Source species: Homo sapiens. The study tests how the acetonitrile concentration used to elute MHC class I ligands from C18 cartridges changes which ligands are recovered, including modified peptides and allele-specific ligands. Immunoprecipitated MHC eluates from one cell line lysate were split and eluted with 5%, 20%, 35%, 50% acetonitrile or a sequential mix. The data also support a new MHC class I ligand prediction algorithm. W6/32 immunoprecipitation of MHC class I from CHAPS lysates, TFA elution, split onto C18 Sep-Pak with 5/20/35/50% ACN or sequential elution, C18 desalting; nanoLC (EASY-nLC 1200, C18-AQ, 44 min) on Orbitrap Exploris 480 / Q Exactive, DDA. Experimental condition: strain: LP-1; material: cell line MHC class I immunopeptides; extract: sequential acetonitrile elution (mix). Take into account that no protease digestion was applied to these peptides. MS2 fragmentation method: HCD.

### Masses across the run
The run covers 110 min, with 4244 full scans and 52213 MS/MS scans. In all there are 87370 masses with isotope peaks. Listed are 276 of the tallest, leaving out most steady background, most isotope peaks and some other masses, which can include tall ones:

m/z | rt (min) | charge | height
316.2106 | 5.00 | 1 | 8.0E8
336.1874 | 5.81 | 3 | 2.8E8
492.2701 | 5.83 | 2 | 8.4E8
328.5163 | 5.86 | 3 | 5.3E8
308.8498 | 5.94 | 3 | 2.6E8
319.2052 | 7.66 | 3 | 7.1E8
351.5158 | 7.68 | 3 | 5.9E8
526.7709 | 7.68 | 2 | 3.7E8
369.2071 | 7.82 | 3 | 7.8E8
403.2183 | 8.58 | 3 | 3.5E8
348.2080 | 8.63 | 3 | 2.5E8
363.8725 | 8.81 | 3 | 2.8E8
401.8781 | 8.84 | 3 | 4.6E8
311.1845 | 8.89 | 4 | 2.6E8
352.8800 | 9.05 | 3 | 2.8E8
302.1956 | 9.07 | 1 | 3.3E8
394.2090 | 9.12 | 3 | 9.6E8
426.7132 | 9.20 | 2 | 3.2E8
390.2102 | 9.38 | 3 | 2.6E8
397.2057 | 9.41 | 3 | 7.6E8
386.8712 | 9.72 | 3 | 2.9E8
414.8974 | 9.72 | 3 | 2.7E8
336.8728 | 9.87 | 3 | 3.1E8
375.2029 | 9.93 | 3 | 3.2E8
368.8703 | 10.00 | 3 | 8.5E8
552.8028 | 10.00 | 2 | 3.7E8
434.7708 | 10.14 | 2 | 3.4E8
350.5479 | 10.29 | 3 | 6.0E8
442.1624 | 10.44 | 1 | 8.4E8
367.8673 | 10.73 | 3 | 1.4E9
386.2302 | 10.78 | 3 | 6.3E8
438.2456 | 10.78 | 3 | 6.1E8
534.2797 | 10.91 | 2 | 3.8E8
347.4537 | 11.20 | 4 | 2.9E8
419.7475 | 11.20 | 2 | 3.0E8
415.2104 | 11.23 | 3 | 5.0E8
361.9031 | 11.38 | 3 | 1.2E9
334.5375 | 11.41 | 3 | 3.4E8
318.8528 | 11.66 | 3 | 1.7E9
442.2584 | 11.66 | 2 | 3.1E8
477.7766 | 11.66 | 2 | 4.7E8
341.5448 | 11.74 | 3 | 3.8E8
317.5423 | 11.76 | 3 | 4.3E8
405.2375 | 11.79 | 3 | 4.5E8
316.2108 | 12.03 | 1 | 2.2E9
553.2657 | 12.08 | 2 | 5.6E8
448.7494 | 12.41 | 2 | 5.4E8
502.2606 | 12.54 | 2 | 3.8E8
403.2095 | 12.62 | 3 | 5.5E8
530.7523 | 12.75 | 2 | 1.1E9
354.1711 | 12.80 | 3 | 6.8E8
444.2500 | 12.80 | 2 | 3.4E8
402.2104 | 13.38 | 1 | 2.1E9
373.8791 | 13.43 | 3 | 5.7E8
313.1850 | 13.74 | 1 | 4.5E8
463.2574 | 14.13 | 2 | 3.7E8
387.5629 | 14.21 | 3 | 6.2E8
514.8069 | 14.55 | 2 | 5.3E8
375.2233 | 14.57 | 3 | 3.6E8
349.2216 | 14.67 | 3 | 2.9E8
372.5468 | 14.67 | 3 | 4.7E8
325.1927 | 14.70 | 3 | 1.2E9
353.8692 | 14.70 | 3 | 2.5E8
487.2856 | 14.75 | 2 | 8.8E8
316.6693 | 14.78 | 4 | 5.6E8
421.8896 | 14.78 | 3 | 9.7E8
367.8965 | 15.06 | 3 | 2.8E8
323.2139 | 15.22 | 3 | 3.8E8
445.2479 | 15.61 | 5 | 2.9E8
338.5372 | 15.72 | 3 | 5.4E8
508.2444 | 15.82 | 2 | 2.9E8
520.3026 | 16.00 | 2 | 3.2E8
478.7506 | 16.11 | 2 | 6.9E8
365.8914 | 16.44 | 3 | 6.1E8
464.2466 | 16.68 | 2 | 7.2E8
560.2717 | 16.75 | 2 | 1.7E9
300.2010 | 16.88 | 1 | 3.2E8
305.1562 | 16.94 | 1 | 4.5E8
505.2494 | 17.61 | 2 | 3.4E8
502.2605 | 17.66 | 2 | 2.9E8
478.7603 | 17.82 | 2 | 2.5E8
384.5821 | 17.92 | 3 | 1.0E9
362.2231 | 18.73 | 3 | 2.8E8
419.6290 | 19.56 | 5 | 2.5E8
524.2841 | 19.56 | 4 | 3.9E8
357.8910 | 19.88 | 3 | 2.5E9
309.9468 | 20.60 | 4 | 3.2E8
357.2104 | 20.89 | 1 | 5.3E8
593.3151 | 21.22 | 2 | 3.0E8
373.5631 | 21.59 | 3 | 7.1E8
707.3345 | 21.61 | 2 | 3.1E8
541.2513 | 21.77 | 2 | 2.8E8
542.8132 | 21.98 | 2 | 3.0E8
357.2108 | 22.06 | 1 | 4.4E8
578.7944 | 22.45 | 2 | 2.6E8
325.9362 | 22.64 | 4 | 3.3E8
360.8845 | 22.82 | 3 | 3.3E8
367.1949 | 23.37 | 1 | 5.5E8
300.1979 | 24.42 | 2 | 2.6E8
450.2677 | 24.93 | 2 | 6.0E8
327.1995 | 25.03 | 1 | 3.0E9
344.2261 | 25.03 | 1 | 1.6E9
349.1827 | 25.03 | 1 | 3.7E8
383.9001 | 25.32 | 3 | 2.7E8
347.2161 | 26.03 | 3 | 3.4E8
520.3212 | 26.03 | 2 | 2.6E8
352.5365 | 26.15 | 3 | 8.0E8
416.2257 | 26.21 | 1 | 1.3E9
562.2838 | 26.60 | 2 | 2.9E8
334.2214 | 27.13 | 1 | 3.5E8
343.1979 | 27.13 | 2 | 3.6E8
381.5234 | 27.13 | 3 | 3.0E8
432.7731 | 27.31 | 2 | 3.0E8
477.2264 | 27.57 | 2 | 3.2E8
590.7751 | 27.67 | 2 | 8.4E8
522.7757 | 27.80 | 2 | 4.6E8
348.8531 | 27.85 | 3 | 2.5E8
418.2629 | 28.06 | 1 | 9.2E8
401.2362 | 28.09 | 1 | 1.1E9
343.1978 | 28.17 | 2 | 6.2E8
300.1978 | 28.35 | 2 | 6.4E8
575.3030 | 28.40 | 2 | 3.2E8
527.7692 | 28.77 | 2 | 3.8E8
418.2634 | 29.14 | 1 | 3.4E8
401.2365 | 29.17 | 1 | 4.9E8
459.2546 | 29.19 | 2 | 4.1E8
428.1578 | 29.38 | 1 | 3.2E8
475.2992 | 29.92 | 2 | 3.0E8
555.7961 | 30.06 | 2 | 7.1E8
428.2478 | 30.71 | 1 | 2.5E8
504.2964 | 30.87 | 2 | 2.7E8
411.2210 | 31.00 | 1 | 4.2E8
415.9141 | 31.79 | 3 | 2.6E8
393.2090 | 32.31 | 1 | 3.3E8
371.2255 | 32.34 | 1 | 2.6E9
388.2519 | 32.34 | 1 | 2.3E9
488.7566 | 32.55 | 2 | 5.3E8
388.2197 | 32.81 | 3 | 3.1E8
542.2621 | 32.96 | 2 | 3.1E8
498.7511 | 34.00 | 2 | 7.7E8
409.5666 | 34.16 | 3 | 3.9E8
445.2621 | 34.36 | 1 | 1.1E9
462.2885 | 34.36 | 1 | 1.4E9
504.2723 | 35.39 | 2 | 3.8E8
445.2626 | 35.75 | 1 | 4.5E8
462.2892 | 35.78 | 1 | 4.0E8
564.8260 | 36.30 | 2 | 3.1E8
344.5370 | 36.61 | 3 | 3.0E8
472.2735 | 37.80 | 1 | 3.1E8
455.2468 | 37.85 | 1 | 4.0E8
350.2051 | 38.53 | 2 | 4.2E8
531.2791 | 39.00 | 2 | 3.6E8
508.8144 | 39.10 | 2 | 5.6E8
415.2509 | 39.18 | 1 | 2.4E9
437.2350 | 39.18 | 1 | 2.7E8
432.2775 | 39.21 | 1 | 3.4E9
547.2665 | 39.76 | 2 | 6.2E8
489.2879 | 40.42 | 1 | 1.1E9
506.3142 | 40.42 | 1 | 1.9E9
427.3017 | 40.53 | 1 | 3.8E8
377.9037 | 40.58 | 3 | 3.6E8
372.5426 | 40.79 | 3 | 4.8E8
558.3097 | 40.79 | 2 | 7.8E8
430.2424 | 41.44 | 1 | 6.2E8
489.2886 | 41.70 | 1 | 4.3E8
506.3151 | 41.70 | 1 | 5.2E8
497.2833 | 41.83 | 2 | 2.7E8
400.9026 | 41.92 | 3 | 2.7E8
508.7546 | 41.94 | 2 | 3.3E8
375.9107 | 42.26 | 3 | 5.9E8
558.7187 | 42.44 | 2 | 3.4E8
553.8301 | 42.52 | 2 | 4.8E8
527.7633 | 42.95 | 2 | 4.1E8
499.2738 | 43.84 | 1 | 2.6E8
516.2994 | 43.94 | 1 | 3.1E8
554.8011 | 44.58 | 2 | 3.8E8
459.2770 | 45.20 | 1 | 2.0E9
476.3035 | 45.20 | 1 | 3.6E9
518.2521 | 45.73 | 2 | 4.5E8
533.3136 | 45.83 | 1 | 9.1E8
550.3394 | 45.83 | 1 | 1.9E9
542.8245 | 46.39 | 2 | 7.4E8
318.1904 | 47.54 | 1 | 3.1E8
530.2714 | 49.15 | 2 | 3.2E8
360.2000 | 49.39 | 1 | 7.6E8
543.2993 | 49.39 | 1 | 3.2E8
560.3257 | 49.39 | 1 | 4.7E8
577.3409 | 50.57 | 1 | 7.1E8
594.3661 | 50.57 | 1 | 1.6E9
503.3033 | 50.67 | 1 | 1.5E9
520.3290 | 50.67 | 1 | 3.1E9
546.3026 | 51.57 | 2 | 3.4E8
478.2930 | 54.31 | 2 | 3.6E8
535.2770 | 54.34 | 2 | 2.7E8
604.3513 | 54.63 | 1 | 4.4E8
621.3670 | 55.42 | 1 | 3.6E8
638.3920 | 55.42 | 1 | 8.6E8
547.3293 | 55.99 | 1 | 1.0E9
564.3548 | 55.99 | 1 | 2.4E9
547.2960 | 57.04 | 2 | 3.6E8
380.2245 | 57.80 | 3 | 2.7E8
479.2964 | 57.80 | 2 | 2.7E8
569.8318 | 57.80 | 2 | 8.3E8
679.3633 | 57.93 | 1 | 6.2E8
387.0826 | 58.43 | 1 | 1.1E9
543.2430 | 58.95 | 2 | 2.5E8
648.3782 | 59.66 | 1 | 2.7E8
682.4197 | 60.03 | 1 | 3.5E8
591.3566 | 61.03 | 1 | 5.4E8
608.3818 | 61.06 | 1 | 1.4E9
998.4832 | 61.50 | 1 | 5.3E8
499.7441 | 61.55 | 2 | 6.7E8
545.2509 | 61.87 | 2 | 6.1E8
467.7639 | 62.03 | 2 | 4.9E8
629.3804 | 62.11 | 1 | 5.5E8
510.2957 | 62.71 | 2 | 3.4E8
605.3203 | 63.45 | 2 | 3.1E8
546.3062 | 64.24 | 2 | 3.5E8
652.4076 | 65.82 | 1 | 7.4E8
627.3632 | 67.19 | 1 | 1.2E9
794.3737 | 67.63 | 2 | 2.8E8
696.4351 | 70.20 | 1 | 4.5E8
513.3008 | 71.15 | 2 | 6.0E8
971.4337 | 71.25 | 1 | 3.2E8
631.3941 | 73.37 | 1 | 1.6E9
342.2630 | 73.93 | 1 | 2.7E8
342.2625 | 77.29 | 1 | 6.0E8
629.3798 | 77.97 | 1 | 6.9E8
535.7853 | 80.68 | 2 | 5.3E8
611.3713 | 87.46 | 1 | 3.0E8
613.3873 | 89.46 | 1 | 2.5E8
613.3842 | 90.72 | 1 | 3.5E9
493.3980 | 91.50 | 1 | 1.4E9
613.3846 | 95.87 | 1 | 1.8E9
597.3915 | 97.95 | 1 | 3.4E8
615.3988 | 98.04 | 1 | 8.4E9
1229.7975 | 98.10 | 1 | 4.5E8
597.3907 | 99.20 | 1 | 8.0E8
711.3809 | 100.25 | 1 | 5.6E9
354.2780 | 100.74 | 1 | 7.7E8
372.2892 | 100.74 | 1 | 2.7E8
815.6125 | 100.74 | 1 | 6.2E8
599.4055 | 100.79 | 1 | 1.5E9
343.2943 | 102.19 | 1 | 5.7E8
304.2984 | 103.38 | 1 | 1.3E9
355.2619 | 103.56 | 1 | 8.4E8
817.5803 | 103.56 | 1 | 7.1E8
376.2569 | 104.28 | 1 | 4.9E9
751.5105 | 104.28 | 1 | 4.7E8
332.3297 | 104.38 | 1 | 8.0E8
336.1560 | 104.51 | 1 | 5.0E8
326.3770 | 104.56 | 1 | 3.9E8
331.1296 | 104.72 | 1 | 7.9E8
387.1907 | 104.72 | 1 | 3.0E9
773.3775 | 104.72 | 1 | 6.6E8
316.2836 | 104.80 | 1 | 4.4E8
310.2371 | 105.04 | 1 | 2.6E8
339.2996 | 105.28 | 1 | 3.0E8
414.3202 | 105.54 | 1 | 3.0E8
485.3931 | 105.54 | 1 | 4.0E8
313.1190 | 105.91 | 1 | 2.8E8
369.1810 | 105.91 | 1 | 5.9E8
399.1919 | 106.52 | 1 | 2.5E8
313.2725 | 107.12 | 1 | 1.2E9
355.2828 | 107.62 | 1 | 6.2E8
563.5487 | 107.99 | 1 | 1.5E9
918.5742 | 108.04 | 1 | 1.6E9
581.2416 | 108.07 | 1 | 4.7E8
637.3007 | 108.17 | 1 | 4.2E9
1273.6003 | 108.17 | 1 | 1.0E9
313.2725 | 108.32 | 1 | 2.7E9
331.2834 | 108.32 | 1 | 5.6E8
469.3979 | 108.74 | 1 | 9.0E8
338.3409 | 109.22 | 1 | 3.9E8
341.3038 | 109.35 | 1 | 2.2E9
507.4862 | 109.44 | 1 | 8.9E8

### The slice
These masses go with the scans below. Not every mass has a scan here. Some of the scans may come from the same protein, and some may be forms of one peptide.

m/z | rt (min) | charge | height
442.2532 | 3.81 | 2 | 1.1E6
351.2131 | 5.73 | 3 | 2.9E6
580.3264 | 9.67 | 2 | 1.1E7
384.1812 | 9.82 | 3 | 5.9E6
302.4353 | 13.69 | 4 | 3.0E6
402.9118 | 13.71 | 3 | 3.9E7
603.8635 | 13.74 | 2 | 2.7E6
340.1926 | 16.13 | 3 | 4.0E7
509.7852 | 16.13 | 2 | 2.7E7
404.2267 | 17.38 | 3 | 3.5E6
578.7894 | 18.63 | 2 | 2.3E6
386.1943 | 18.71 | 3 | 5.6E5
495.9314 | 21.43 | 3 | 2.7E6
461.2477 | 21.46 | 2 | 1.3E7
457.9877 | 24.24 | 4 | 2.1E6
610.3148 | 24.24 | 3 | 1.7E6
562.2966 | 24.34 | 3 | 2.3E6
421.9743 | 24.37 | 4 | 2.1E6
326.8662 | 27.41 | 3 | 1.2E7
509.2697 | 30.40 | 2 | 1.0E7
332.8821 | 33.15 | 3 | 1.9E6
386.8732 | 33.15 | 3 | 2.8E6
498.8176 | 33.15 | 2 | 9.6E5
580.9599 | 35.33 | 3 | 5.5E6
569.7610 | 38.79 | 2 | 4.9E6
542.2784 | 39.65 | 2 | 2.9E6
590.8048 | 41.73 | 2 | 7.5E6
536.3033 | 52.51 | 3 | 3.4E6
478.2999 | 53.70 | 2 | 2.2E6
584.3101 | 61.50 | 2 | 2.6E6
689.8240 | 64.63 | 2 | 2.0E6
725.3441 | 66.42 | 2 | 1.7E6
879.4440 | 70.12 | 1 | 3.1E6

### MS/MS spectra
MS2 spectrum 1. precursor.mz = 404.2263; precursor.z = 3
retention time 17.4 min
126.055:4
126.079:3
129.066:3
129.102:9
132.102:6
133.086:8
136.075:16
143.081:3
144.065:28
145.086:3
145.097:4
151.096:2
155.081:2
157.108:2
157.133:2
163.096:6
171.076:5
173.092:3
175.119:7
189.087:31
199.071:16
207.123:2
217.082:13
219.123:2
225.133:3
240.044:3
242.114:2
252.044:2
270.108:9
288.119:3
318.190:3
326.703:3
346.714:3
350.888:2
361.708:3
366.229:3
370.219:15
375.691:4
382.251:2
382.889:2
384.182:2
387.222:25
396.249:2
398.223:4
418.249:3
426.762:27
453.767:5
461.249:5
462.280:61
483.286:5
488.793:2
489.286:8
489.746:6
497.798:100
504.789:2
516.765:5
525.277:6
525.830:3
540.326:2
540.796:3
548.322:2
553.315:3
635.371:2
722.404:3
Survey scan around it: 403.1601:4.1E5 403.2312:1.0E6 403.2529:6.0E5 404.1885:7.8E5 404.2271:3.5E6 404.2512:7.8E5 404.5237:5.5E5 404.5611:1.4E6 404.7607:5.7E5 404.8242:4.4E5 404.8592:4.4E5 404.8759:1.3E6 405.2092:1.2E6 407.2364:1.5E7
Peptide matches:
#1 DTAALSHARLR	almost certain
From: Microtubule-associated serine/threonine-protein kinase 3 (MAST3, O60307)
Ions assigned: 175.119 y1 | 326.703 y5++ | 370.219 y6++ | 426.762 y7++ | 462.280 y8++ | 497.798 y9++ | 548.322 y10++ | 217.082 b2 | 288.119 b3 | 157.108 y1-H2O | 635.371 y5-NH3 | 318.190 y5-NH3++ | 722.404 y6-NH3 | 361.708 y6-NH3++ | 418.249 y7-NH3++ | 453.767 y8-NH3++ | 488.793 y9-H2O++ | 489.286 y9-NH3++ | 199.071 b2-H2O | 270.108 b3-H2O | 189.087 a2 | 398.223 parent-H2O+++ | 143.081 internal-AA | 145.097 internal-TA-CO | 155.081 internal-TA-H2O | 173.092 internal-TA

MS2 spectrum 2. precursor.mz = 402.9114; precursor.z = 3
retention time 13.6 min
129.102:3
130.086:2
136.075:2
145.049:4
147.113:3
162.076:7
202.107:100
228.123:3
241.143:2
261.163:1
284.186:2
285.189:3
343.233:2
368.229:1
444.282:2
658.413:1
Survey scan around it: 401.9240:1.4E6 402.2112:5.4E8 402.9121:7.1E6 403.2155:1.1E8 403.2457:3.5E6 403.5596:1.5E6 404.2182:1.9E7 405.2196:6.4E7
Peptide matches:
#1 RTKYTITPVK	highly likely
From: Large ribosomal subunit protein uL2m (MRPL2, Q5T653)
Ions assigned: 147.113 y1 | 343.233 y3 | 444.282 y4 | 658.413 y6 | 129.102 y1-H2O | 130.086 y1-NH3 | 136.075 immonium Y

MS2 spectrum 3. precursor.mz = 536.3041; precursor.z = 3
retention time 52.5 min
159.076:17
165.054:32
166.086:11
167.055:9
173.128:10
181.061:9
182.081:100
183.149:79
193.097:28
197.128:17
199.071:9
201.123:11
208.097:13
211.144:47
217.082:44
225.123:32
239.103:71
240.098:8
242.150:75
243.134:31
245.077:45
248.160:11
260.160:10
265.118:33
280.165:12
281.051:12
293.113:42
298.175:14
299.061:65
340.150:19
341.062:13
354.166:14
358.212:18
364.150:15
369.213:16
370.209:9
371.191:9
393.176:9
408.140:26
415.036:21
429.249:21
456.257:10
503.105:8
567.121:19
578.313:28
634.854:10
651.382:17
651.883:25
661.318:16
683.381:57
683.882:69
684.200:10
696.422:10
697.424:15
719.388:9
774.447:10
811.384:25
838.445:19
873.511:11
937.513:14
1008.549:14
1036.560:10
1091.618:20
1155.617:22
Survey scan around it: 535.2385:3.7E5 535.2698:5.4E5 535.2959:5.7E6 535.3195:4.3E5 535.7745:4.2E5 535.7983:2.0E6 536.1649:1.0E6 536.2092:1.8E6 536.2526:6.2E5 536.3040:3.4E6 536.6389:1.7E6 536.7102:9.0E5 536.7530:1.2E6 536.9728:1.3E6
Peptide matches:
#1 IQPIFAVTSRM(+15.99)VKT	almost certain
From: Integrin beta-2 (ITGB2, P05107)
Ions assigned: 248.160 y2 | 838.445 y7 | 937.513 y8 | 1008.549 y9 | 1155.617 y10 | 578.313 y10++ | 634.854 y11++ | 683.381 y12++ | 242.150 b2 | 719.388 y6-H2O | 774.447 y7-CH4SO | 873.511 y8-CH4SO | 1091.618 y10-CH4SO | 651.382 y12-CH4SO++ | 225.123 b2-NH3 | 651.883 y12-CH4SO++ M+1 | 683.882 y12++ M+1

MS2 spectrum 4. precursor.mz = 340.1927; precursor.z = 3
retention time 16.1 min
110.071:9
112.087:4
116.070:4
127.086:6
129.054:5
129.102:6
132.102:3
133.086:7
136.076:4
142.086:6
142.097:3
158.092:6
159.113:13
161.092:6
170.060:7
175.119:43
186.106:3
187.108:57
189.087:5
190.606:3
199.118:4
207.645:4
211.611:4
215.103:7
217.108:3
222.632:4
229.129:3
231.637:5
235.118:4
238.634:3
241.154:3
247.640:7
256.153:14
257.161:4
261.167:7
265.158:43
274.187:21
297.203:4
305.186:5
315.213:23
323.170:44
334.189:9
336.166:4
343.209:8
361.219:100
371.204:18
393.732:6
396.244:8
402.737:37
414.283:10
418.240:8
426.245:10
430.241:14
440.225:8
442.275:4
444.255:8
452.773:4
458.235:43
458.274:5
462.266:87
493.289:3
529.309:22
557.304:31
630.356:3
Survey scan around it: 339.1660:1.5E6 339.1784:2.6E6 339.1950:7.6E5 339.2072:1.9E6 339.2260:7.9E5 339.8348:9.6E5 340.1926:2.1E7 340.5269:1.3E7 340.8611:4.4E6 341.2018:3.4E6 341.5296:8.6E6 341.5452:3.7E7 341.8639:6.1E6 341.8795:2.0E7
Peptide matches:
#1 DVRSVTSVR	almost certain
From: Ribosome biogenesis protein SLX9 homolog (SLX9, Q9NSI2)
Ions assigned: 175.119 y1 | 274.187 y2 | 361.219 y3 | 462.266 y4 | 231.637 y4++ | 402.737 y7++ | 215.103 b2 | 371.204 b3 | 186.106 b3++ | 458.235 b4 | 557.304 b5 | 158.092 y1-NH3 | 257.161 y2-NH3 | 444.255 y4-H2O | 222.632 y4-H2O++ | 630.356 y6-H2O | 393.732 y7-H2O++ | 440.225 b4-H2O | 187.108 a2 | 343.209 a3 | 430.241 a4 | 529.309 a5 | 334.189 parent-H2O+++ | 161.092 internal-TS-CO | 189.087 internal-TS | 442.275 internal-VRSV | 112.087 immonium R-NH3

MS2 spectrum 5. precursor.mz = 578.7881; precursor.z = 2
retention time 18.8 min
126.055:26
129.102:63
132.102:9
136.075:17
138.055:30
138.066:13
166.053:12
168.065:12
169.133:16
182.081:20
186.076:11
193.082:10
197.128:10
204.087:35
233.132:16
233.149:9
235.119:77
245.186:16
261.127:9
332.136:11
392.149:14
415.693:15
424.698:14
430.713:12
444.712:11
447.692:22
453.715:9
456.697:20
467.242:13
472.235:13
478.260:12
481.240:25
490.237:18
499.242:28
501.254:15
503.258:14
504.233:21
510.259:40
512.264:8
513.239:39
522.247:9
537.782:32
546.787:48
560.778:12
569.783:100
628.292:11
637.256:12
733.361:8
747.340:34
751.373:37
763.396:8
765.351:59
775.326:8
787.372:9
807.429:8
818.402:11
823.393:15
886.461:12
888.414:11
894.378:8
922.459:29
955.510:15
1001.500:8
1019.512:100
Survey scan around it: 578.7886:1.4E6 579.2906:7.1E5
Peptide matches:
#1 HPDTGEKM(+15.99)IL	almost certain
From: Sideroflexin-1 (SFXN1, Q9H9B4)
Ions assigned: 132.102 y1 | 245.186 y2 | 807.429 y7 | 922.459 y8 | 1019.512 y9 | 510.259 y9++ | 235.119 b2 | 637.256 b6 | 765.351 b7 | 456.697 b8++ | 513.239 b9++ | 955.510 y9-CH4SO | 1001.500 y9-H2O | 478.260 y9-CH4SO++ | 501.254 y9-H2O++ | 332.136 b3-H2O | 747.340 b7-H2O | 894.378 b8-H2O | 447.692 b8-H2O++ | 504.233 b9-H2O++ | 546.787 parent-CH4SO++ | 569.783 parent-H2O++ | 233.132 internal-M(+15.99)I-CO | 261.127 internal-M(+15.99)I | 628.292 internal-PDTGEK

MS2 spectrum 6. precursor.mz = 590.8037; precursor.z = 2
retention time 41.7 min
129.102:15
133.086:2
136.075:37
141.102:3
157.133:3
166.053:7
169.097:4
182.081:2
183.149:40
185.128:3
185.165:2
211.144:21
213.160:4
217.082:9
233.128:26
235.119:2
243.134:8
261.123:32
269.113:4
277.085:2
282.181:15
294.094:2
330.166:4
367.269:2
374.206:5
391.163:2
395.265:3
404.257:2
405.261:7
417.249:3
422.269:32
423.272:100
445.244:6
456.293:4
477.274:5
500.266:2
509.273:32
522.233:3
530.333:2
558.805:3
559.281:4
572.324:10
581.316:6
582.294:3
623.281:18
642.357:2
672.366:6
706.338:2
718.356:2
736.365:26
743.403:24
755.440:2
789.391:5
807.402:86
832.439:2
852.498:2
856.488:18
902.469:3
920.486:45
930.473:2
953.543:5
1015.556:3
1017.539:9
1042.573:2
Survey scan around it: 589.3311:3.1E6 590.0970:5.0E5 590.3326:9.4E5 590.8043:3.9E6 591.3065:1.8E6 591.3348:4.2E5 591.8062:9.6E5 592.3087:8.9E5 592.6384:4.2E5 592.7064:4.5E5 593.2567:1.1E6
Peptide matches:
#1 YPIALTRAEM(+15.99)	almost certain
From: Zinc finger protein Aiolos (IKZF3, Q9UKT9)
Ions assigned: 166.053 y1 | 522.233 y4 | 623.281 y5 | 736.365 y6 | 807.402 y7 | 920.486 y8 | 1017.539 y9 | 509.273 y9++ | 261.123 b2 | 374.206 b3 | 445.244 b4 | 1015.556 b9 | 277.085 y2-H2O | 559.281 y5-CH4SO | 672.366 y6-CH4SO | 718.356 y6-H2O | 743.403 y7-CH4SO | 789.391 y7-H2O | 856.488 y8-CH4SO | 902.469 y8-H2O | 953.543 y9-CH4SO | 477.274 y9-CH4SO++ | 500.266 y9-H2O++ | 233.128 a2 | 417.249 a4 | 558.805 parent-CH4SO++ | 582.294 parent-NH3++ | 157.133 internal-IA-CO | 183.149 internal-PI-CO | 185.128 internal-IA | 211.144 internal-PI | 282.181 internal-PIA | 395.265 internal-PIAL | 136.075 immonium Y

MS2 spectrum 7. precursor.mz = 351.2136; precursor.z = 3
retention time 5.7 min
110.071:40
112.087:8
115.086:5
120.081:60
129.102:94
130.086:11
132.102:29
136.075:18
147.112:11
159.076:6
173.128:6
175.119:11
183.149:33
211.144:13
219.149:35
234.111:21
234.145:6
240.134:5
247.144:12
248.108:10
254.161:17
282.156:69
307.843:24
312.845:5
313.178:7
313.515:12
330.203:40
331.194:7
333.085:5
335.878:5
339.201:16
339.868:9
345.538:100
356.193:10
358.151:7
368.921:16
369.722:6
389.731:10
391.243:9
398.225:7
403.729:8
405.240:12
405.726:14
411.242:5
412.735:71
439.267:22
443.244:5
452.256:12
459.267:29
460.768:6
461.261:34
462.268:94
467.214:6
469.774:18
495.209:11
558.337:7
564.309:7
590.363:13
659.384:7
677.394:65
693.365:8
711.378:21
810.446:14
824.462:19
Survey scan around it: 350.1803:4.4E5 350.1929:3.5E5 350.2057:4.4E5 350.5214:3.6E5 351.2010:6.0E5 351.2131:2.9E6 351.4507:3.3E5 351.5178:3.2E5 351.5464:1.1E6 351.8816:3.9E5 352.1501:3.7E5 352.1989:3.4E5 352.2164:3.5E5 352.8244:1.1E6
Peptide matches:
#1 KVFSKRSSL	almost certain
From: Zinc finger protein 616 (ZNF616, Q08AN1)
Ions assigned: 132.102 y1 | 677.394 y6 | 339.201 y6++ | 824.462 y7 | 412.735 y7++ | 462.268 b4 | 590.363 b5 | 460.768 b8++ | 659.384 y6-H2O | 403.729 y7-H2O++ | 211.144 b2-NH3 | 452.256 b8-NH3++ | 345.538 parent-NH3+++ | 459.267 internal-SKRS | 112.087 immonium R-NH3 | 120.081 immonium F

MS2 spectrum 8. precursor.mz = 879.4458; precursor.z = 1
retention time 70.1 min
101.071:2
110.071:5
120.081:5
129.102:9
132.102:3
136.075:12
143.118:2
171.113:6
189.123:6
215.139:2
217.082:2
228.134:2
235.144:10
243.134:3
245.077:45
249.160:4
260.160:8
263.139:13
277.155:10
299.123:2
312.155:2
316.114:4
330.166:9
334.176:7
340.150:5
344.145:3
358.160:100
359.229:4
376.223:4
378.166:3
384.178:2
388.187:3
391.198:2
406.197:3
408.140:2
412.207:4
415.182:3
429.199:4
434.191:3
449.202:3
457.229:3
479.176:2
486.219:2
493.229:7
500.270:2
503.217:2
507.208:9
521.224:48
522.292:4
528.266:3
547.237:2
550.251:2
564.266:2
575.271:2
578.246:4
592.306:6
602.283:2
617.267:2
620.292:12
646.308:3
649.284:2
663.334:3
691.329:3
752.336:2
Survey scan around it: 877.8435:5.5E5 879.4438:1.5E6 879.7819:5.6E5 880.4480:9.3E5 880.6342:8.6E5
Peptide matches:
#1 DEIYVAGL	almost certain
From: Heterogeneous nuclear ribonucleoprotein Q (SYNCRIP, O60506)
Ions assigned: 132.102 y1 | 189.123 y2 | 260.160 y3 | 359.229 y4 | 522.292 y5 | 245.077 b2 | 358.160 b3 | 521.224 b4 | 620.292 b5 | 691.329 b6 | 171.113 y2-H2O | 503.217 b4-H2O | 602.283 b5-H2O | 217.082 a2 | 330.166 a3 | 493.229 a4 | 663.334 a6 | 215.139 internal-EI-CO | 228.134 internal-VAG | 235.144 internal-YV-CO | 243.134 internal-EI | 249.160 internal-IY-CO | 263.139 internal-YV | 277.155 internal-IY | 334.176 internal-YVA | 376.223 internal-IYV | 388.187 internal-EIY-H2O | 391.198 internal-YVAG | 406.197 internal-EIY | 136.075 immonium Y

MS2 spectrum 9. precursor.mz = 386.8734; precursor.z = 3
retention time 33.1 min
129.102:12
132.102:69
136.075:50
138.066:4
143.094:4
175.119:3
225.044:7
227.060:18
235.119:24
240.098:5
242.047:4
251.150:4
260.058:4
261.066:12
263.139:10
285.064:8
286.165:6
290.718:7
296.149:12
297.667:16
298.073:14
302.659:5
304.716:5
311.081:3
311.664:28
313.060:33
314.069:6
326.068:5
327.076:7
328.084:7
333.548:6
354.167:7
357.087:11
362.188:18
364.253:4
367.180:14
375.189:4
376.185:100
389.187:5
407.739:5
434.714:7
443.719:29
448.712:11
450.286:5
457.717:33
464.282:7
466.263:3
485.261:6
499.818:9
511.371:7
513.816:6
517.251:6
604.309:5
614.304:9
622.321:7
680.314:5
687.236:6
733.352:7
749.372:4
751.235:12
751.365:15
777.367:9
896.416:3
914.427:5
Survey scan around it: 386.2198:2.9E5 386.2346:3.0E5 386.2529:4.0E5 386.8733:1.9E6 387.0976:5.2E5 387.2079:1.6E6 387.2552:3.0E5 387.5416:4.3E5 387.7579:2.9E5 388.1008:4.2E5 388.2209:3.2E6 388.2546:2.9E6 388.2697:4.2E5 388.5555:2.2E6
Peptide matches:
#1 HPHIHEYLL	almost certain
From: FHF complex subunit HOOK interacting protein 2A (FHIP2A, Q5W0V3) (or a close relative)
Ions assigned: 132.102 y1 | 235.119 b2 | 485.261 b4 | 622.321 b5 | 311.664 b5++ | 751.365 b6 | 376.185 b6++ | 914.427 b7 | 457.717 b7++ | 354.167 b3-H2O | 604.309 b5-H2O | 302.659 b5-H2O++ | 733.352 b6-H2O | 367.180 b6-H2O++ | 896.416 b7-H2O | 448.712 b7-H2O++ | 251.150 internal-HI | 517.251 internal-HIHE | 614.304 internal-PHIHE | 777.367 internal-PHIHEY | 136.075 immonium Y

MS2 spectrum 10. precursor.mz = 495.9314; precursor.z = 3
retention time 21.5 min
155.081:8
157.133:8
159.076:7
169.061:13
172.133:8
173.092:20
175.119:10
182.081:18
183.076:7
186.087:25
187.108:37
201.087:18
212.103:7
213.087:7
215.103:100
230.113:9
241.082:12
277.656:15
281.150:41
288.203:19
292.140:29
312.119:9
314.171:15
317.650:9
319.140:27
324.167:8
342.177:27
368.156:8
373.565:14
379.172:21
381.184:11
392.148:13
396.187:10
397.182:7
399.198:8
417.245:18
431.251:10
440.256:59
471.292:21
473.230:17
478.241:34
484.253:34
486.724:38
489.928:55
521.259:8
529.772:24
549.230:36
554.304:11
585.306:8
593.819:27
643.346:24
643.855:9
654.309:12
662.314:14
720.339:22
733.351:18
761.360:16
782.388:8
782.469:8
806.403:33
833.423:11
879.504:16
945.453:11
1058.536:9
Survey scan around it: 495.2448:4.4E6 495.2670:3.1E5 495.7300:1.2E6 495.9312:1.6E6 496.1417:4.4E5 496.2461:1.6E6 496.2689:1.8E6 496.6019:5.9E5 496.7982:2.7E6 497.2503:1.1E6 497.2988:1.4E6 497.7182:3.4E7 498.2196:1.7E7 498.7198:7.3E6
Peptide matches:
#1 EAVKLYNNHEIR	almost certain
From: Heterogeneous nuclear ribonucleoprotein Q (SYNCRIP, O60506)
Ions assigned: 175.119 y1 | 288.203 y2 | 417.245 y3 | 554.304 y4 | 277.656 y4++ | 782.388 y6 | 945.453 y7 | 473.230 y7++ | 1058.536 y8 | 529.772 y8++ | 593.819 y9++ | 201.087 b2 | 521.259 y8-NH3++ | 585.306 y9-NH3++ | 183.076 b2-H2O | 173.092 a2 | 489.928 parent-H2O+++

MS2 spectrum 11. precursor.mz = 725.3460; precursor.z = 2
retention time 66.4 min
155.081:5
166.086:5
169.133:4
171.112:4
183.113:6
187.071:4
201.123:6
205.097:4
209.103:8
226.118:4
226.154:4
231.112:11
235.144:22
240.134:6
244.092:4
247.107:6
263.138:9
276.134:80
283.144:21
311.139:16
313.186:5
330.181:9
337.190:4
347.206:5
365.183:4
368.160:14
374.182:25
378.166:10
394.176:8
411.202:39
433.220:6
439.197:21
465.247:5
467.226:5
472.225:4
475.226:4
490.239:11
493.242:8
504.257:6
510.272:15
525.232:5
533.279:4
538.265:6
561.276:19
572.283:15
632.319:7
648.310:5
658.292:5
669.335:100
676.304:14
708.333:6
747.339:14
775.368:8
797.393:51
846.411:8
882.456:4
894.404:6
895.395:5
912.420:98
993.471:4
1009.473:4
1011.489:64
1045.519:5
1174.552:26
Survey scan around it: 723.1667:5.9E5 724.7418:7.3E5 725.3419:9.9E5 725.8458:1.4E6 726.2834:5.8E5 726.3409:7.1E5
Peptide matches:
#1 AGFYVDAGPPTHAF	almost certain
From: E3 ubiquitin-protein ligase pellino homolog 1 (PELI1, Q96FA3) (or a close relative)
Ions assigned: 166.086 y1 | 374.182 y3 | 475.226 y4 | 572.283 y5 | 669.335 y6 | 797.393 y8 | 912.420 y9 | 1011.489 y10 | 1174.552 y11 | 276.134 b3 | 439.197 b4 | 538.265 b5 | 894.404 y9-H2O | 993.471 y10-H2O | 411.202 a4 | 510.272 a5 | 155.081 internal-GP | 187.071 internal-DA | 205.097 internal-GF | 209.103 internal-HA | 226.118 internal-AGP | 235.144 internal-YV-CO | 244.092 internal-DAG | 263.138 internal-YV | 283.144 internal-FY-CO | 311.139 internal-FY | 368.160 internal-GFY | 378.166 internal-YVD | 433.220 internal-PPTH | 467.226 internal-GFYV | 504.257 internal-PPTHA | 525.232 internal-FYVD

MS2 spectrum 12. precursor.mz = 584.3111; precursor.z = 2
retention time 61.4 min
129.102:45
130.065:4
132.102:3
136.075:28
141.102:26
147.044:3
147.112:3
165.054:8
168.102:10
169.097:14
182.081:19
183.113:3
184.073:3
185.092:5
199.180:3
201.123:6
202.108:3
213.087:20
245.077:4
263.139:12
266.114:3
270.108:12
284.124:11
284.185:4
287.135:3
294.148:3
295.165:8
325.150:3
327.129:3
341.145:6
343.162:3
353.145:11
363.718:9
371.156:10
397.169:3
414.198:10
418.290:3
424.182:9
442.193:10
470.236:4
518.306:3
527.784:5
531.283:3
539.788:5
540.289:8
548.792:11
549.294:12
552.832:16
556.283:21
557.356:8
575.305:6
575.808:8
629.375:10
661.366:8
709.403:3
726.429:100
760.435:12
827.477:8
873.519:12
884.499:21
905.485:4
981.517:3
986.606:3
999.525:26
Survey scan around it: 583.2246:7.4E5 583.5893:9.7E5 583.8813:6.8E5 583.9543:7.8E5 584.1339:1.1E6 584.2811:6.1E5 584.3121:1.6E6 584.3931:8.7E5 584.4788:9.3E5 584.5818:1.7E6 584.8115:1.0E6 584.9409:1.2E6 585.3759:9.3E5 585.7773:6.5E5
Peptide matches:
#1 APDGTPPRLPF	almost certain
From: Heparan sulfate glucosamine 3-O-sulfotransferase 3B1 (HS3ST3B1, Q9Y662)
Ions assigned: 263.139 y2 | 629.375 y5 | 726.429 y6 | 363.718 y6++ | 827.477 y7 | 884.499 y8 | 999.525 y9 | 548.792 y10++ | 169.097 b2 | 284.124 b3 | 341.145 b4 | 442.193 b5 | 905.485 b9 | 709.403 y6-NH3 | 981.517 y9-H2O | 539.788 y10-H2O++ | 266.114 b3-H2O | 424.182 b5-H2O | 141.102 a2 | 414.198 a5 | 575.305 parent-H2O++ | 185.092 internal-PD-CO | 213.087 internal-PD | 270.108 internal-PDG | 371.156 internal-PDGT | 549.294 y10++ M+1 | 575.808 parent-H2O++ M+1

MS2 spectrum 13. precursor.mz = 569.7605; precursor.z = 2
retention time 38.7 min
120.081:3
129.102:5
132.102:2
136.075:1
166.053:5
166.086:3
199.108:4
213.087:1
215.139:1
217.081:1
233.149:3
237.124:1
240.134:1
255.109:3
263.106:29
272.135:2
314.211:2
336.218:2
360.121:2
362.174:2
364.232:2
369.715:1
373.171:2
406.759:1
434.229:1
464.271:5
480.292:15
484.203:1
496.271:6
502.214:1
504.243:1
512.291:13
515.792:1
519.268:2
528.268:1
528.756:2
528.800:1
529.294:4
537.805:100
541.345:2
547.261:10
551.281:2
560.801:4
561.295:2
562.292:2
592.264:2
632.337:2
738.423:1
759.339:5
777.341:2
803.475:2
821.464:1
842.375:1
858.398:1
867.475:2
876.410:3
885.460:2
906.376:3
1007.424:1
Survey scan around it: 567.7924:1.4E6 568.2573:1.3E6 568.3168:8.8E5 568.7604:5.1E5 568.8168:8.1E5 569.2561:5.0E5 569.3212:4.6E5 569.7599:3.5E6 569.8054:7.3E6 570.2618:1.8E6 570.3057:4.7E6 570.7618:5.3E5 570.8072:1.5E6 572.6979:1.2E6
Peptide matches:
#1 DEKEFQVPM(+15.99)	highly likely
From: 3-hydroxy-3-methylglutaryl-coenzyme A reductase (HMGCR, P04035)
Ions assigned: 166.053 y1 | 263.106 y2 | 362.174 y3 | 373.171 b3 | 502.214 b4 | 777.341 b6 | 876.410 b7 | 199.108 y2-CH4SO | 484.203 b4-H2O | 858.398 b7-H2O | 217.081 a2 | 120.081 immonium F

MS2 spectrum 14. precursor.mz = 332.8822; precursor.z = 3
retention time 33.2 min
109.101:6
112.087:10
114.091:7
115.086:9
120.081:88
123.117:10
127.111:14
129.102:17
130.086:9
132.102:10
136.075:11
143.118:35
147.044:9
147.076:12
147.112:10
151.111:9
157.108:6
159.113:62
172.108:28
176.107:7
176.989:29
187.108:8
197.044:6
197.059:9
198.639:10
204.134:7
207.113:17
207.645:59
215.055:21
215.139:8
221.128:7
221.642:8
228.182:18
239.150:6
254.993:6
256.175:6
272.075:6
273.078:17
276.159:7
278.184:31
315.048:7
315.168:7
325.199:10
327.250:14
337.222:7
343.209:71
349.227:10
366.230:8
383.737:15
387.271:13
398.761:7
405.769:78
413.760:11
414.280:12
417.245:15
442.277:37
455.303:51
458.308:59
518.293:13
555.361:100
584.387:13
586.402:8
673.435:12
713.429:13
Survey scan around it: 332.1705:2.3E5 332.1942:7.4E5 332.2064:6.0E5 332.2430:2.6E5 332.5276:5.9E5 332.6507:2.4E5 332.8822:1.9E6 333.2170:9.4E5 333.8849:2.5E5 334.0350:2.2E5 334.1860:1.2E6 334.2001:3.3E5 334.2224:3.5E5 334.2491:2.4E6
Peptide matches:
#1 SVRVPARVL	almost certain
From: Enoyl-CoA delta isomerase 1, mitochondrial (ECI1, P42126)
Ions assigned: 132.102 y1 | 387.271 y3 | 458.308 y4 | 555.361 y5 | 278.184 y5++ | 405.769 y7++ | 455.303 y8++ | 187.108 b2 | 343.209 b3 | 172.108 b3++ | 442.277 b4 | 221.642 b4++ | 383.737 b7++ | 114.091 y1-H2O | 325.199 b3-H2O | 159.113 a2 | 414.280 a4 | 228.182 internal-VR-CO | 256.175 internal-VR | 112.087 immonium R-NH3

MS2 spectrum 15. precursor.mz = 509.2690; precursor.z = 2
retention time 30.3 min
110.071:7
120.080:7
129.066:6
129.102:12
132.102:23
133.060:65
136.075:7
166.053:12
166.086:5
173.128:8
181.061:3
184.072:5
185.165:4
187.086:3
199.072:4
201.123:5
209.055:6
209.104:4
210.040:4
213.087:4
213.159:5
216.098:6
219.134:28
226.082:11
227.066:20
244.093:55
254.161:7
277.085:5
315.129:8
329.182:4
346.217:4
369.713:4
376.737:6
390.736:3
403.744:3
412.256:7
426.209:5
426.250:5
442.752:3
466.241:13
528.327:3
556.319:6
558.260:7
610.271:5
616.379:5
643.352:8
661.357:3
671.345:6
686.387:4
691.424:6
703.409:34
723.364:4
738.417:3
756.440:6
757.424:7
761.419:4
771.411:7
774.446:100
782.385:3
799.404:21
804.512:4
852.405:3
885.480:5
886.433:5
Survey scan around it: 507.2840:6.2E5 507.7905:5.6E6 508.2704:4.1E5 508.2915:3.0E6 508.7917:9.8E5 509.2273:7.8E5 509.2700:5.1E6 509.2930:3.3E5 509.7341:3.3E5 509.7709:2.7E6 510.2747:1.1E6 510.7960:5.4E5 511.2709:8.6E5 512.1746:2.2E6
Peptide matches:
#1 DQASRLQSL	almost certain
From: Xylosyltransferase 2 (XYLT2, Q9H1B5)
Ions assigned: 132.102 y1 | 219.134 y2 | 616.379 y5 | 703.409 y6 | 774.446 y7 | 244.093 b2 | 315.129 b3 | 558.260 b5 | 671.345 b6 | 799.404 b7 | 886.433 b8 | 201.123 y2-H2O | 329.182 y3-H2O | 686.387 y6-NH3 | 756.440 y7-H2O | 757.424 y7-NH3 | 885.480 y8-NH3 | 442.752 y8-H2O++ | 226.082 b2-H2O | 227.066 b2-NH3 | 782.385 b7-NH3 | 216.098 a2 | 643.352 a6 | 771.411 a7

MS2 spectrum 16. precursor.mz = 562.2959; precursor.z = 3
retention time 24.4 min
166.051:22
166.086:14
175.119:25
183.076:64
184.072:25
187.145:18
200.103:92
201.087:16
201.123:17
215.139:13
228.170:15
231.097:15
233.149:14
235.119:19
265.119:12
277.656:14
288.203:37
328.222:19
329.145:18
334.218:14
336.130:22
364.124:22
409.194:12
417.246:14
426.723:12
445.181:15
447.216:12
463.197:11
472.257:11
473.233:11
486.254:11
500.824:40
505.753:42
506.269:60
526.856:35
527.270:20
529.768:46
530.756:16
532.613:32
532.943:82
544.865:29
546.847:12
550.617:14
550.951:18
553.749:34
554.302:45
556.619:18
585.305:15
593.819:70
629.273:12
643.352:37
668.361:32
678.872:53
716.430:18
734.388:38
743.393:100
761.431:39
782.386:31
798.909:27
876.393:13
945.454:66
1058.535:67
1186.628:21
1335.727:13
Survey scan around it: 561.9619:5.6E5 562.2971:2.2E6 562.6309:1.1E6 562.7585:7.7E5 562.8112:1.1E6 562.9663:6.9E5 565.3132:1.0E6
Against scan 10, this peptide measures about 199.09 Da heavier. The peaks in common include that scan's y4, y4++, y6, y7, y7++, y8, y8++ and y9++.
Peptide matches:
#1 AQEAVKLYNNHEIR	almost certain
From: Heterogeneous nuclear ribonucleoprotein Q (SYNCRIP, O60506)
Ions assigned: 175.119 y1 | 288.203 y2 | 417.246 y3 | 554.302 y4 | 277.656 y4++ | 782.386 y6 | 945.454 y7 | 473.233 y7++ | 1058.535 y8 | 529.768 y8++ | 1186.628 y9 | 593.819 y9++ | 643.352 y10++ | 678.872 y11++ | 743.393 y12++ | 200.103 b2 | 329.145 b3 | 585.305 y9-NH3++ | 734.388 y12-H2O++ | 798.909 y13-NH3++ | 183.076 b2-NH3 | 556.619 parent-NH3+++ | 201.087 internal-EA | 228.170 internal-VK

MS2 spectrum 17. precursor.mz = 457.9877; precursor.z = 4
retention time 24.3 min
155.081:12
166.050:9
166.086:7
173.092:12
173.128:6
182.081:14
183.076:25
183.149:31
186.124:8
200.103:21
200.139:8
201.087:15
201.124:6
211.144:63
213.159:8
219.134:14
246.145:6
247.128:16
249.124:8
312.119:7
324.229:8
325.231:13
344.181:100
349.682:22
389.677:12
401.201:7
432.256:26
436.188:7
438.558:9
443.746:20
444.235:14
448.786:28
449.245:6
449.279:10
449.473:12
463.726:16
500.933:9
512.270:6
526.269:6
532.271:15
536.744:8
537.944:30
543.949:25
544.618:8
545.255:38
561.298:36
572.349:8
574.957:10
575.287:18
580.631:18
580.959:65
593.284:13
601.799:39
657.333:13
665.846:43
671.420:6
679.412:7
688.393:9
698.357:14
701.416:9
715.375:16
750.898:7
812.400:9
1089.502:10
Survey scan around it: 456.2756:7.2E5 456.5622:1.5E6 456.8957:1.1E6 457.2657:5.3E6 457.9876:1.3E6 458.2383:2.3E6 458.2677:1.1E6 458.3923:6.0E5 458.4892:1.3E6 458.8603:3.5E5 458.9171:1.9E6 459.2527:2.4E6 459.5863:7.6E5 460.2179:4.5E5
Relative to scan 16, the neutral mass is about 144.06 Da heavier. The peaks in common include that scan's b2. Moved by the same mass, divided by the ion's charge: scan 16's y2 to 432.256 (y4 here), y3 to 561.298 (y5 here), y4 to 698.357 (y6 here), y4++ to 349.682 (y6++ here), y7 to 1089.502 (y9 here).
Peptide matches:
#1 AQEAVKLYNNHEIRSG	almost certain
From: Heterogeneous nuclear ribonucleoprotein Q (SYNCRIP, O60506)
Ions assigned: 432.256 y4 | 561.298 y5 | 698.357 y6 | 349.682 y6++ | 812.400 y7 | 463.726 y8++ | 1089.502 y9 | 545.255 y9++ | 601.799 y10++ | 665.846 y11++ | 444.235 y11+++ | 715.375 y12++ | 750.898 y13++ | 500.933 y13+++ | 543.949 y14+++ | 200.103 b2 | 536.744 y9-NH3++ | 593.284 y10-NH3++ | 657.333 y11-NH3++ | 183.076 b2-NH3 | 312.119 b3-NH3

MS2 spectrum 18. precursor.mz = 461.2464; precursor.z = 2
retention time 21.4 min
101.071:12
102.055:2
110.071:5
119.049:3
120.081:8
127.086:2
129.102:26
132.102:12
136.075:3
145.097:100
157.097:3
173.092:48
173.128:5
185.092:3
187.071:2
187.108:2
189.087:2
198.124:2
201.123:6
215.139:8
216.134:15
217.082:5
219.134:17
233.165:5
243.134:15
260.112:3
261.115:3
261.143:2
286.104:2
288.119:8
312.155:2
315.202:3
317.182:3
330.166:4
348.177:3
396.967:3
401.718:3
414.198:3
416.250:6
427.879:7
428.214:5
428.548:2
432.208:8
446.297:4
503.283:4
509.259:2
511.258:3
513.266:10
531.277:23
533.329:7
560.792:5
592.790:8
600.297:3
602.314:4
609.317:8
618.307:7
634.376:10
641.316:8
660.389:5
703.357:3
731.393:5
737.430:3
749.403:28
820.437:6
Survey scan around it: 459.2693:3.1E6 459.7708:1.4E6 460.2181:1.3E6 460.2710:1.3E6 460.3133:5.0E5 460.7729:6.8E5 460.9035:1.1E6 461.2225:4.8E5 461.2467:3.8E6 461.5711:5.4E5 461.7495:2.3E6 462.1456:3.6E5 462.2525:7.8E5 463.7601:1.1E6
Peptide matches:
#1 TADTSKVSL	almost certain
From: 3-hydroxy-3-methylglutaryl-coenzyme A reductase (HMGCR, P04035)
Ions assigned: 132.102 y1 | 219.134 y2 | 446.297 y4 | 533.329 y5 | 634.376 y6 | 749.403 y7 | 820.437 y8 | 173.092 b2 | 288.119 b3 | 703.357 b7 | 201.123 y2-H2O | 215.139 y4-NH3++ | 731.393 y7-H2O | 401.718 y8-H2O++ | 145.097 a2 | 187.071 internal-AD | 187.108 internal-VS | 189.087 internal-TS | 198.124 internal-SK-H2O | 216.134 internal-SK | 217.082 internal-DT | 315.202 internal-SKV | 317.182 internal-TSK | 416.250 internal-TSKV | 432.208 internal-DTSK

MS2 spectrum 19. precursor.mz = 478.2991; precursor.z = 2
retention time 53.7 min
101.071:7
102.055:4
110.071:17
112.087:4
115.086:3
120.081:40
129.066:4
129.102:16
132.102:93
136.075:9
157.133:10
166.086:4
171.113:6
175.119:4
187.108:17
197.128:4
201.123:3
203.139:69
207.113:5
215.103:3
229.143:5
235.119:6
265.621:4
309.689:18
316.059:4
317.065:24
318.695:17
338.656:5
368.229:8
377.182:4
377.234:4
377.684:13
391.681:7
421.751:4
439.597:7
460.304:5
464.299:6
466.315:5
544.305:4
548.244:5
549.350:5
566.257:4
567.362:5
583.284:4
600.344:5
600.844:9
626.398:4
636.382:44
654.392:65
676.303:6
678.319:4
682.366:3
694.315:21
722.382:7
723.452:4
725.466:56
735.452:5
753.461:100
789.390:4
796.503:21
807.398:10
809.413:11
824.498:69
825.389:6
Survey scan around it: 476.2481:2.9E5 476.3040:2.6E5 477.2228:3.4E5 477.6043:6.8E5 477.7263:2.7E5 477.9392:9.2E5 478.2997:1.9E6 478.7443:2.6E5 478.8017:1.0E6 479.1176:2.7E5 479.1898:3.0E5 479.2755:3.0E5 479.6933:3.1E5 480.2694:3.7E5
Peptide matches:
#1 RPVLTSVAL	almost certain
From: Large ribosomal subunit protein uL2m (MRPL2, Q5T653)
Ions assigned: 132.102 y1 | 203.139 y2 | 466.315 b4 | 567.362 b5 | 654.392 b6 | 753.461 b7 | 377.234 b7++ | 824.498 b8 | 549.350 b5-H2O | 636.382 b6-H2O | 318.695 b6-H2O++ | 735.452 b7-H2O | 368.229 b7-H2O++ | 626.398 a6 | 725.466 a7 | 796.503 a8 | 171.113 internal-VA | 187.108 internal-SV | 197.128 internal-PV | 112.087 immonium R-NH3

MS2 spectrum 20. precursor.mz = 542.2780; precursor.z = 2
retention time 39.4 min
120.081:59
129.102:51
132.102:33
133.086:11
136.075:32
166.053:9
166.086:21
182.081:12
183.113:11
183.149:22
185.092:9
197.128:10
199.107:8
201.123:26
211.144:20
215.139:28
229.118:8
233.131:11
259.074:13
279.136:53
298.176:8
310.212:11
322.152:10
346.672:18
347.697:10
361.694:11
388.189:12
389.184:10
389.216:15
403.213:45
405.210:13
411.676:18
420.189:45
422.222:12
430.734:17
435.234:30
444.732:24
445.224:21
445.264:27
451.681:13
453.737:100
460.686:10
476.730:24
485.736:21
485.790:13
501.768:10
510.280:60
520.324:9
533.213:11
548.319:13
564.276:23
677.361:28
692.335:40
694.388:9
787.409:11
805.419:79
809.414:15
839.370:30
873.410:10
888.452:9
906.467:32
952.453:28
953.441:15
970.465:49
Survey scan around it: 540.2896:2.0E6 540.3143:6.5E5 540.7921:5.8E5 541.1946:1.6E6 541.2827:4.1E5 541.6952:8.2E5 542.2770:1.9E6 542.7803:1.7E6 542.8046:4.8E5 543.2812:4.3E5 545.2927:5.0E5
Peptide matches:
#1 IPSHLEQM(+15.99)L	almost certain
From: FHF complex subunit HOOK interacting protein 2A (FHIP2A, Q5W0V3)
Ions assigned: 132.102 y1 | 279.136 y2 | 873.410 y7 | 970.465 y8 | 485.736 y8++ | 211.144 b2 | 298.176 b3 | 435.234 b4 | 548.319 b5 | 677.361 b6 | 805.419 b7 | 403.213 b7++ | 952.453 b8 | 476.730 b8++ | 215.139 y2-CH4SO | 389.184 y3-H2O | 809.414 y7-CH4SO | 906.467 y8-CH4SO | 953.441 y8-NH3 | 453.737 y8-CH4SO++ | 787.409 b7-H2O | 888.452 b8-CH4SO | 183.149 a2 | 520.324 a5 | 510.280 parent-CH4SO++ | 322.152 internal-PSH | 564.276 internal-PSHLE | 692.335 internal-PSHLEQ

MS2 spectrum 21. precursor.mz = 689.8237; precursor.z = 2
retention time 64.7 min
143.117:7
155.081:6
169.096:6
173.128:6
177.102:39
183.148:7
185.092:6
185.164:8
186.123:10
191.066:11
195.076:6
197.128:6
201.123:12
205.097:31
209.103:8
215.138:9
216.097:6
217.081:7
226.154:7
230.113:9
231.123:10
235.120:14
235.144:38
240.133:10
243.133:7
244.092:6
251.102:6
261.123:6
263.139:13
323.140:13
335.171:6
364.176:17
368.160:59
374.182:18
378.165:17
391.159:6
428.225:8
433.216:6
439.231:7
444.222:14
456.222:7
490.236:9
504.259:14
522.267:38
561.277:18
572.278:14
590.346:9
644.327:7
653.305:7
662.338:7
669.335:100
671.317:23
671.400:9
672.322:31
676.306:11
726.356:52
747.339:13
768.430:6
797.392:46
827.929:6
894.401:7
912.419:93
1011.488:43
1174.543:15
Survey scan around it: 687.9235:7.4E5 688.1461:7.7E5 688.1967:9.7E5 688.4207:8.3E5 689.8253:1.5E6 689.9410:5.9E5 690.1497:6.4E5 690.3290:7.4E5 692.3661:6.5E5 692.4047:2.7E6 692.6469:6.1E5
Compared with scan 11, the neutral mass is about 71.04 Da lighter. Recurring here: that scan's y3, y5, y6, y8, y9, y10 and y11. Moved by the same mass: that scan's b4 to 368.160 (b3 here).
Peptide matches:
#1 GFYVDAGPPTHAF	almost certain
From: E3 ubiquitin-protein ligase pellino homolog 1 (PELI1, Q96FA3) (or a close relative)
Ions assigned: 374.182 y3 | 572.278 y5 | 669.335 y6 | 335.171 y6++ | 726.356 y7 | 797.392 y8 | 912.419 y9 | 1011.488 y10 | 1174.543 y11 | 205.097 b2 | 368.160 b3 | 177.102 a2 | 155.081 internal-GP | 209.103 internal-HA | 235.144 internal-YV-CO | 244.092 internal-DAG | 263.139 internal-YV | 378.165 internal-YVD | 433.216 internal-PPTH | 504.259 internal-PPTHA

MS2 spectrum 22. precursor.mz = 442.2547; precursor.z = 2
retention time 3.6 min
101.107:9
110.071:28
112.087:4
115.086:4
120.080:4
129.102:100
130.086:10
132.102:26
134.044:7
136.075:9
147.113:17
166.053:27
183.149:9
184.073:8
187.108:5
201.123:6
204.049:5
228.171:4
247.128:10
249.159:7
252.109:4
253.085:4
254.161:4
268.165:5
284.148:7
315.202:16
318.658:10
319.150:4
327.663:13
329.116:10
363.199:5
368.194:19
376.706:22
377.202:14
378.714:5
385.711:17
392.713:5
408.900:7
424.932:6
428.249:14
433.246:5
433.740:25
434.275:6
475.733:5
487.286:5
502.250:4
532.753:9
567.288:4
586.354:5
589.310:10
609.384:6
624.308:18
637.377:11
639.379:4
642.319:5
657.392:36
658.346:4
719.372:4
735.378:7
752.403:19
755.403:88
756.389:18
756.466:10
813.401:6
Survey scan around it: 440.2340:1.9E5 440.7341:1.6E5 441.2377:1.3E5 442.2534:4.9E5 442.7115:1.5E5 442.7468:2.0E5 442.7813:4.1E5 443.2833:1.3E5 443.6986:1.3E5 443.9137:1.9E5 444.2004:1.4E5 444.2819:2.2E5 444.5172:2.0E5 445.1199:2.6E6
Peptide matches:
#1 KPRPSADL	almost certain
From: Serine/threonine-protein kinase MARK2 (MARK2, Q7KZI7)
Ions assigned: 132.102 y1 | 247.128 y2 | 502.250 y5 | 658.346 y6 | 755.403 y7 | 637.377 b6 | 752.403 b7 | 376.706 b7++ | 735.378 b7-NH3 | 368.194 b7-NH3++ | 101.107 a1 | 609.384 a6 | 433.246 parent-H2O++ | 433.740 parent-NH3++ | 624.308 internal-PRPSAD | 112.087 immonium R-NH3
Probably co-isolated: KVAVATPAK, charge 2, m/z 442.78; its peaks: 147.113 y1 | 228.171 b2 | 315.202 y3 | 487.286 y5 | 586.354 y6 | 657.392 y7

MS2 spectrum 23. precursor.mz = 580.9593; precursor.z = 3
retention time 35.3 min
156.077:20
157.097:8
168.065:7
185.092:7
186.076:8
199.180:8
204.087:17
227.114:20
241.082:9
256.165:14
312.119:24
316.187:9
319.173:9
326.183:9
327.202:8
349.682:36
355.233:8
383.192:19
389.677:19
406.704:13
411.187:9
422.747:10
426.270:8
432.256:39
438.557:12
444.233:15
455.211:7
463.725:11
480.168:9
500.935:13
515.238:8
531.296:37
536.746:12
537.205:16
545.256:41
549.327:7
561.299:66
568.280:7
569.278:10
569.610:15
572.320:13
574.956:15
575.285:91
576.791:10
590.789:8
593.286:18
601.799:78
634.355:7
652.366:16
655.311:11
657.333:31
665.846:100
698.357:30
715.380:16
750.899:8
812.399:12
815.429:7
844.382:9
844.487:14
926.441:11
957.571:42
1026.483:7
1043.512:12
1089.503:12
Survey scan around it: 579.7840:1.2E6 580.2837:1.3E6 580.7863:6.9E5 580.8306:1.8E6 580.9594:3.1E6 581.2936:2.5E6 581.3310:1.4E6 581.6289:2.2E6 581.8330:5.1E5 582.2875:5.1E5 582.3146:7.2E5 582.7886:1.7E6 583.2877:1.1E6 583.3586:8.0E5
Compared with scan 17, this peptide measures about 88.07 Da lighter. The peaks in common include scan 17's y8++, y9, y9++, y10++, y11++, y12++, y13++ and y13+++.
Peptide matches:
#1 (-17.03)-QEAVKLYNNHEIRSG	almost certain
From: Heterogeneous nuclear ribonucleoprotein Q (SYNCRIP, O60506)
Ions assigned: 319.173 y3 | 432.256 y4 | 561.299 y5 | 698.357 y6 | 349.682 y6++ | 812.399 y7 | 406.704 y7++ | 926.441 y8 | 463.725 y8++ | 1089.503 y9 | 545.256 y9++ | 601.799 y10++ | 665.846 y11++ | 715.380 y12++ | 750.899 y13++ | 500.935 y13+++ | 241.082 b2 | 312.119 b3 | 411.187 b4 | 652.366 b6 | 815.429 b7 | 1043.512 b9 | 590.789 b10++ | 655.311 b11++ | 455.211 y8-NH3++ | 536.746 y9-NH3++ | 593.286 y10-NH3++ | 657.333 y11-NH3++ | 634.355 b6-H2O | 1026.483 b9-NH3 | 383.192 a4 | 574.956 parent-H2O+++ | 575.285 parent-NH3+++

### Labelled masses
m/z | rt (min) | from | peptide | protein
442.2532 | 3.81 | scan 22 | KPRPSADL | MARK2
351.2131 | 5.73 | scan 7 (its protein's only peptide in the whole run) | KVFSKRSSL | ZNF616 (rests on one peptide)
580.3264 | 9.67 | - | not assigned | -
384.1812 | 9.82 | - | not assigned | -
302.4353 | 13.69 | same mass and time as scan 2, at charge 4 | RTKYTITPVK | MRPL2
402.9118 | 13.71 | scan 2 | RTKYTITPVK | MRPL2
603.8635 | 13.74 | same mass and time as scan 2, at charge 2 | RTKYTITPVK | MRPL2
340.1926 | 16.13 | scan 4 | DVRSVTSVR | SLX9
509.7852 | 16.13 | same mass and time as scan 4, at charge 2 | DVRSVTSVR | SLX9
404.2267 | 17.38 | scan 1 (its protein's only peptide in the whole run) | DTAALSHARLR | MAST3 (rests on one peptide)
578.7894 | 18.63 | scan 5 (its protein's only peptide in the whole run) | HPDTGEKM(+15.99)IL | SFXN1 (rests on one peptide)
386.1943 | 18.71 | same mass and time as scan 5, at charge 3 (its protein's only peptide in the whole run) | HPDTGEKM(+15.99)IL | SFXN1 (rests on one peptide)
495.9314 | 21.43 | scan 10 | EAVKLYNNHEIR | SYNCRIP
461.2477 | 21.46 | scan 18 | TADTSKVSL | HMGCR
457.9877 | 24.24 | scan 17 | AQEAVKLYNNHEIRSG | SYNCRIP
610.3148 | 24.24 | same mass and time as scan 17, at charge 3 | AQEAVKLYNNHEIRSG | SYNCRIP
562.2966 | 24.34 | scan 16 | AQEAVKLYNNHEIR | SYNCRIP
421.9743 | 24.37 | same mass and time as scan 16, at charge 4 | AQEAVKLYNNHEIR | SYNCRIP
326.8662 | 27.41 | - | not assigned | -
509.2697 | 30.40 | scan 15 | DQASRLQSL | XYLT2
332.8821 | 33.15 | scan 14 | SVRVPARVL | ECI1
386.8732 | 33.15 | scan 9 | HPHIHEYLL | FHIP2A (or a close relative)
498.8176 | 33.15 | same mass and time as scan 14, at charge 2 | SVRVPARVL | ECI1
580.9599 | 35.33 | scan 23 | (-17.03)-QEAVKLYNNHEIRSG | SYNCRIP
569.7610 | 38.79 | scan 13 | DEKEFQVPM(+15.99) | HMGCR
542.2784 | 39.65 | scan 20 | IPSHLEQM(+15.99)L | FHIP2A
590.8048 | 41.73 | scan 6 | YPIALTRAEM(+15.99) | IKZF3
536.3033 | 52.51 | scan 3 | IQPIFAVTSRM(+15.99)VKT | ITGB2
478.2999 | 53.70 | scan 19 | RPVLTSVAL | MRPL2
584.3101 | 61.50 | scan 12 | APDGTPPRLPF | HS3ST3B1
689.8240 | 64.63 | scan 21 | GFYVDAGPPTHAF | PELI1 (or a close relative)
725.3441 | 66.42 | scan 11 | AGFYVDAGPPTHAF | PELI1 (or a close relative)
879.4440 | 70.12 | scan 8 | DEIYVAGL | SYNCRIP

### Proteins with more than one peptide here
- Scans 2 and 19: 2 peptides of Large ribosomal subunit protein uL2m (MRPL2, Q5T653). These scans cover residues 51-59 and 69-78 of its 305 residues.
- Scans 8, 10, 16, 17 and 23: 5 peptides of Heterogeneous nuclear ribonucleoprotein Q (SYNCRIP, O60506). These scans cover residues 44-51 and 216-231 of its 623 residues.
- Scans 9 and 20: 2 peptides of FHF complex subunit HOOK interacting protein 2A (FHIP2A, Q5W0V3). These scans cover residues 52-60 and 669-677 of its 765 residues. 1 of the peptides could also come from a close relative.
- Scans 11 and 21: 2 peptides of E3 ubiquitin-protein ligase pellino homolog 1 (PELI1, Q96FA3). These scans cover residues 351-364 of its 418 residues. Each could also come from a close relative.
- Scans 13 and 18: 2 peptides of 3-hydroxy-3-methylglutaryl-coenzyme A reductase (HMGCR, P04035). These scans cover residues 283-291 and 547-555 of its 888 residues.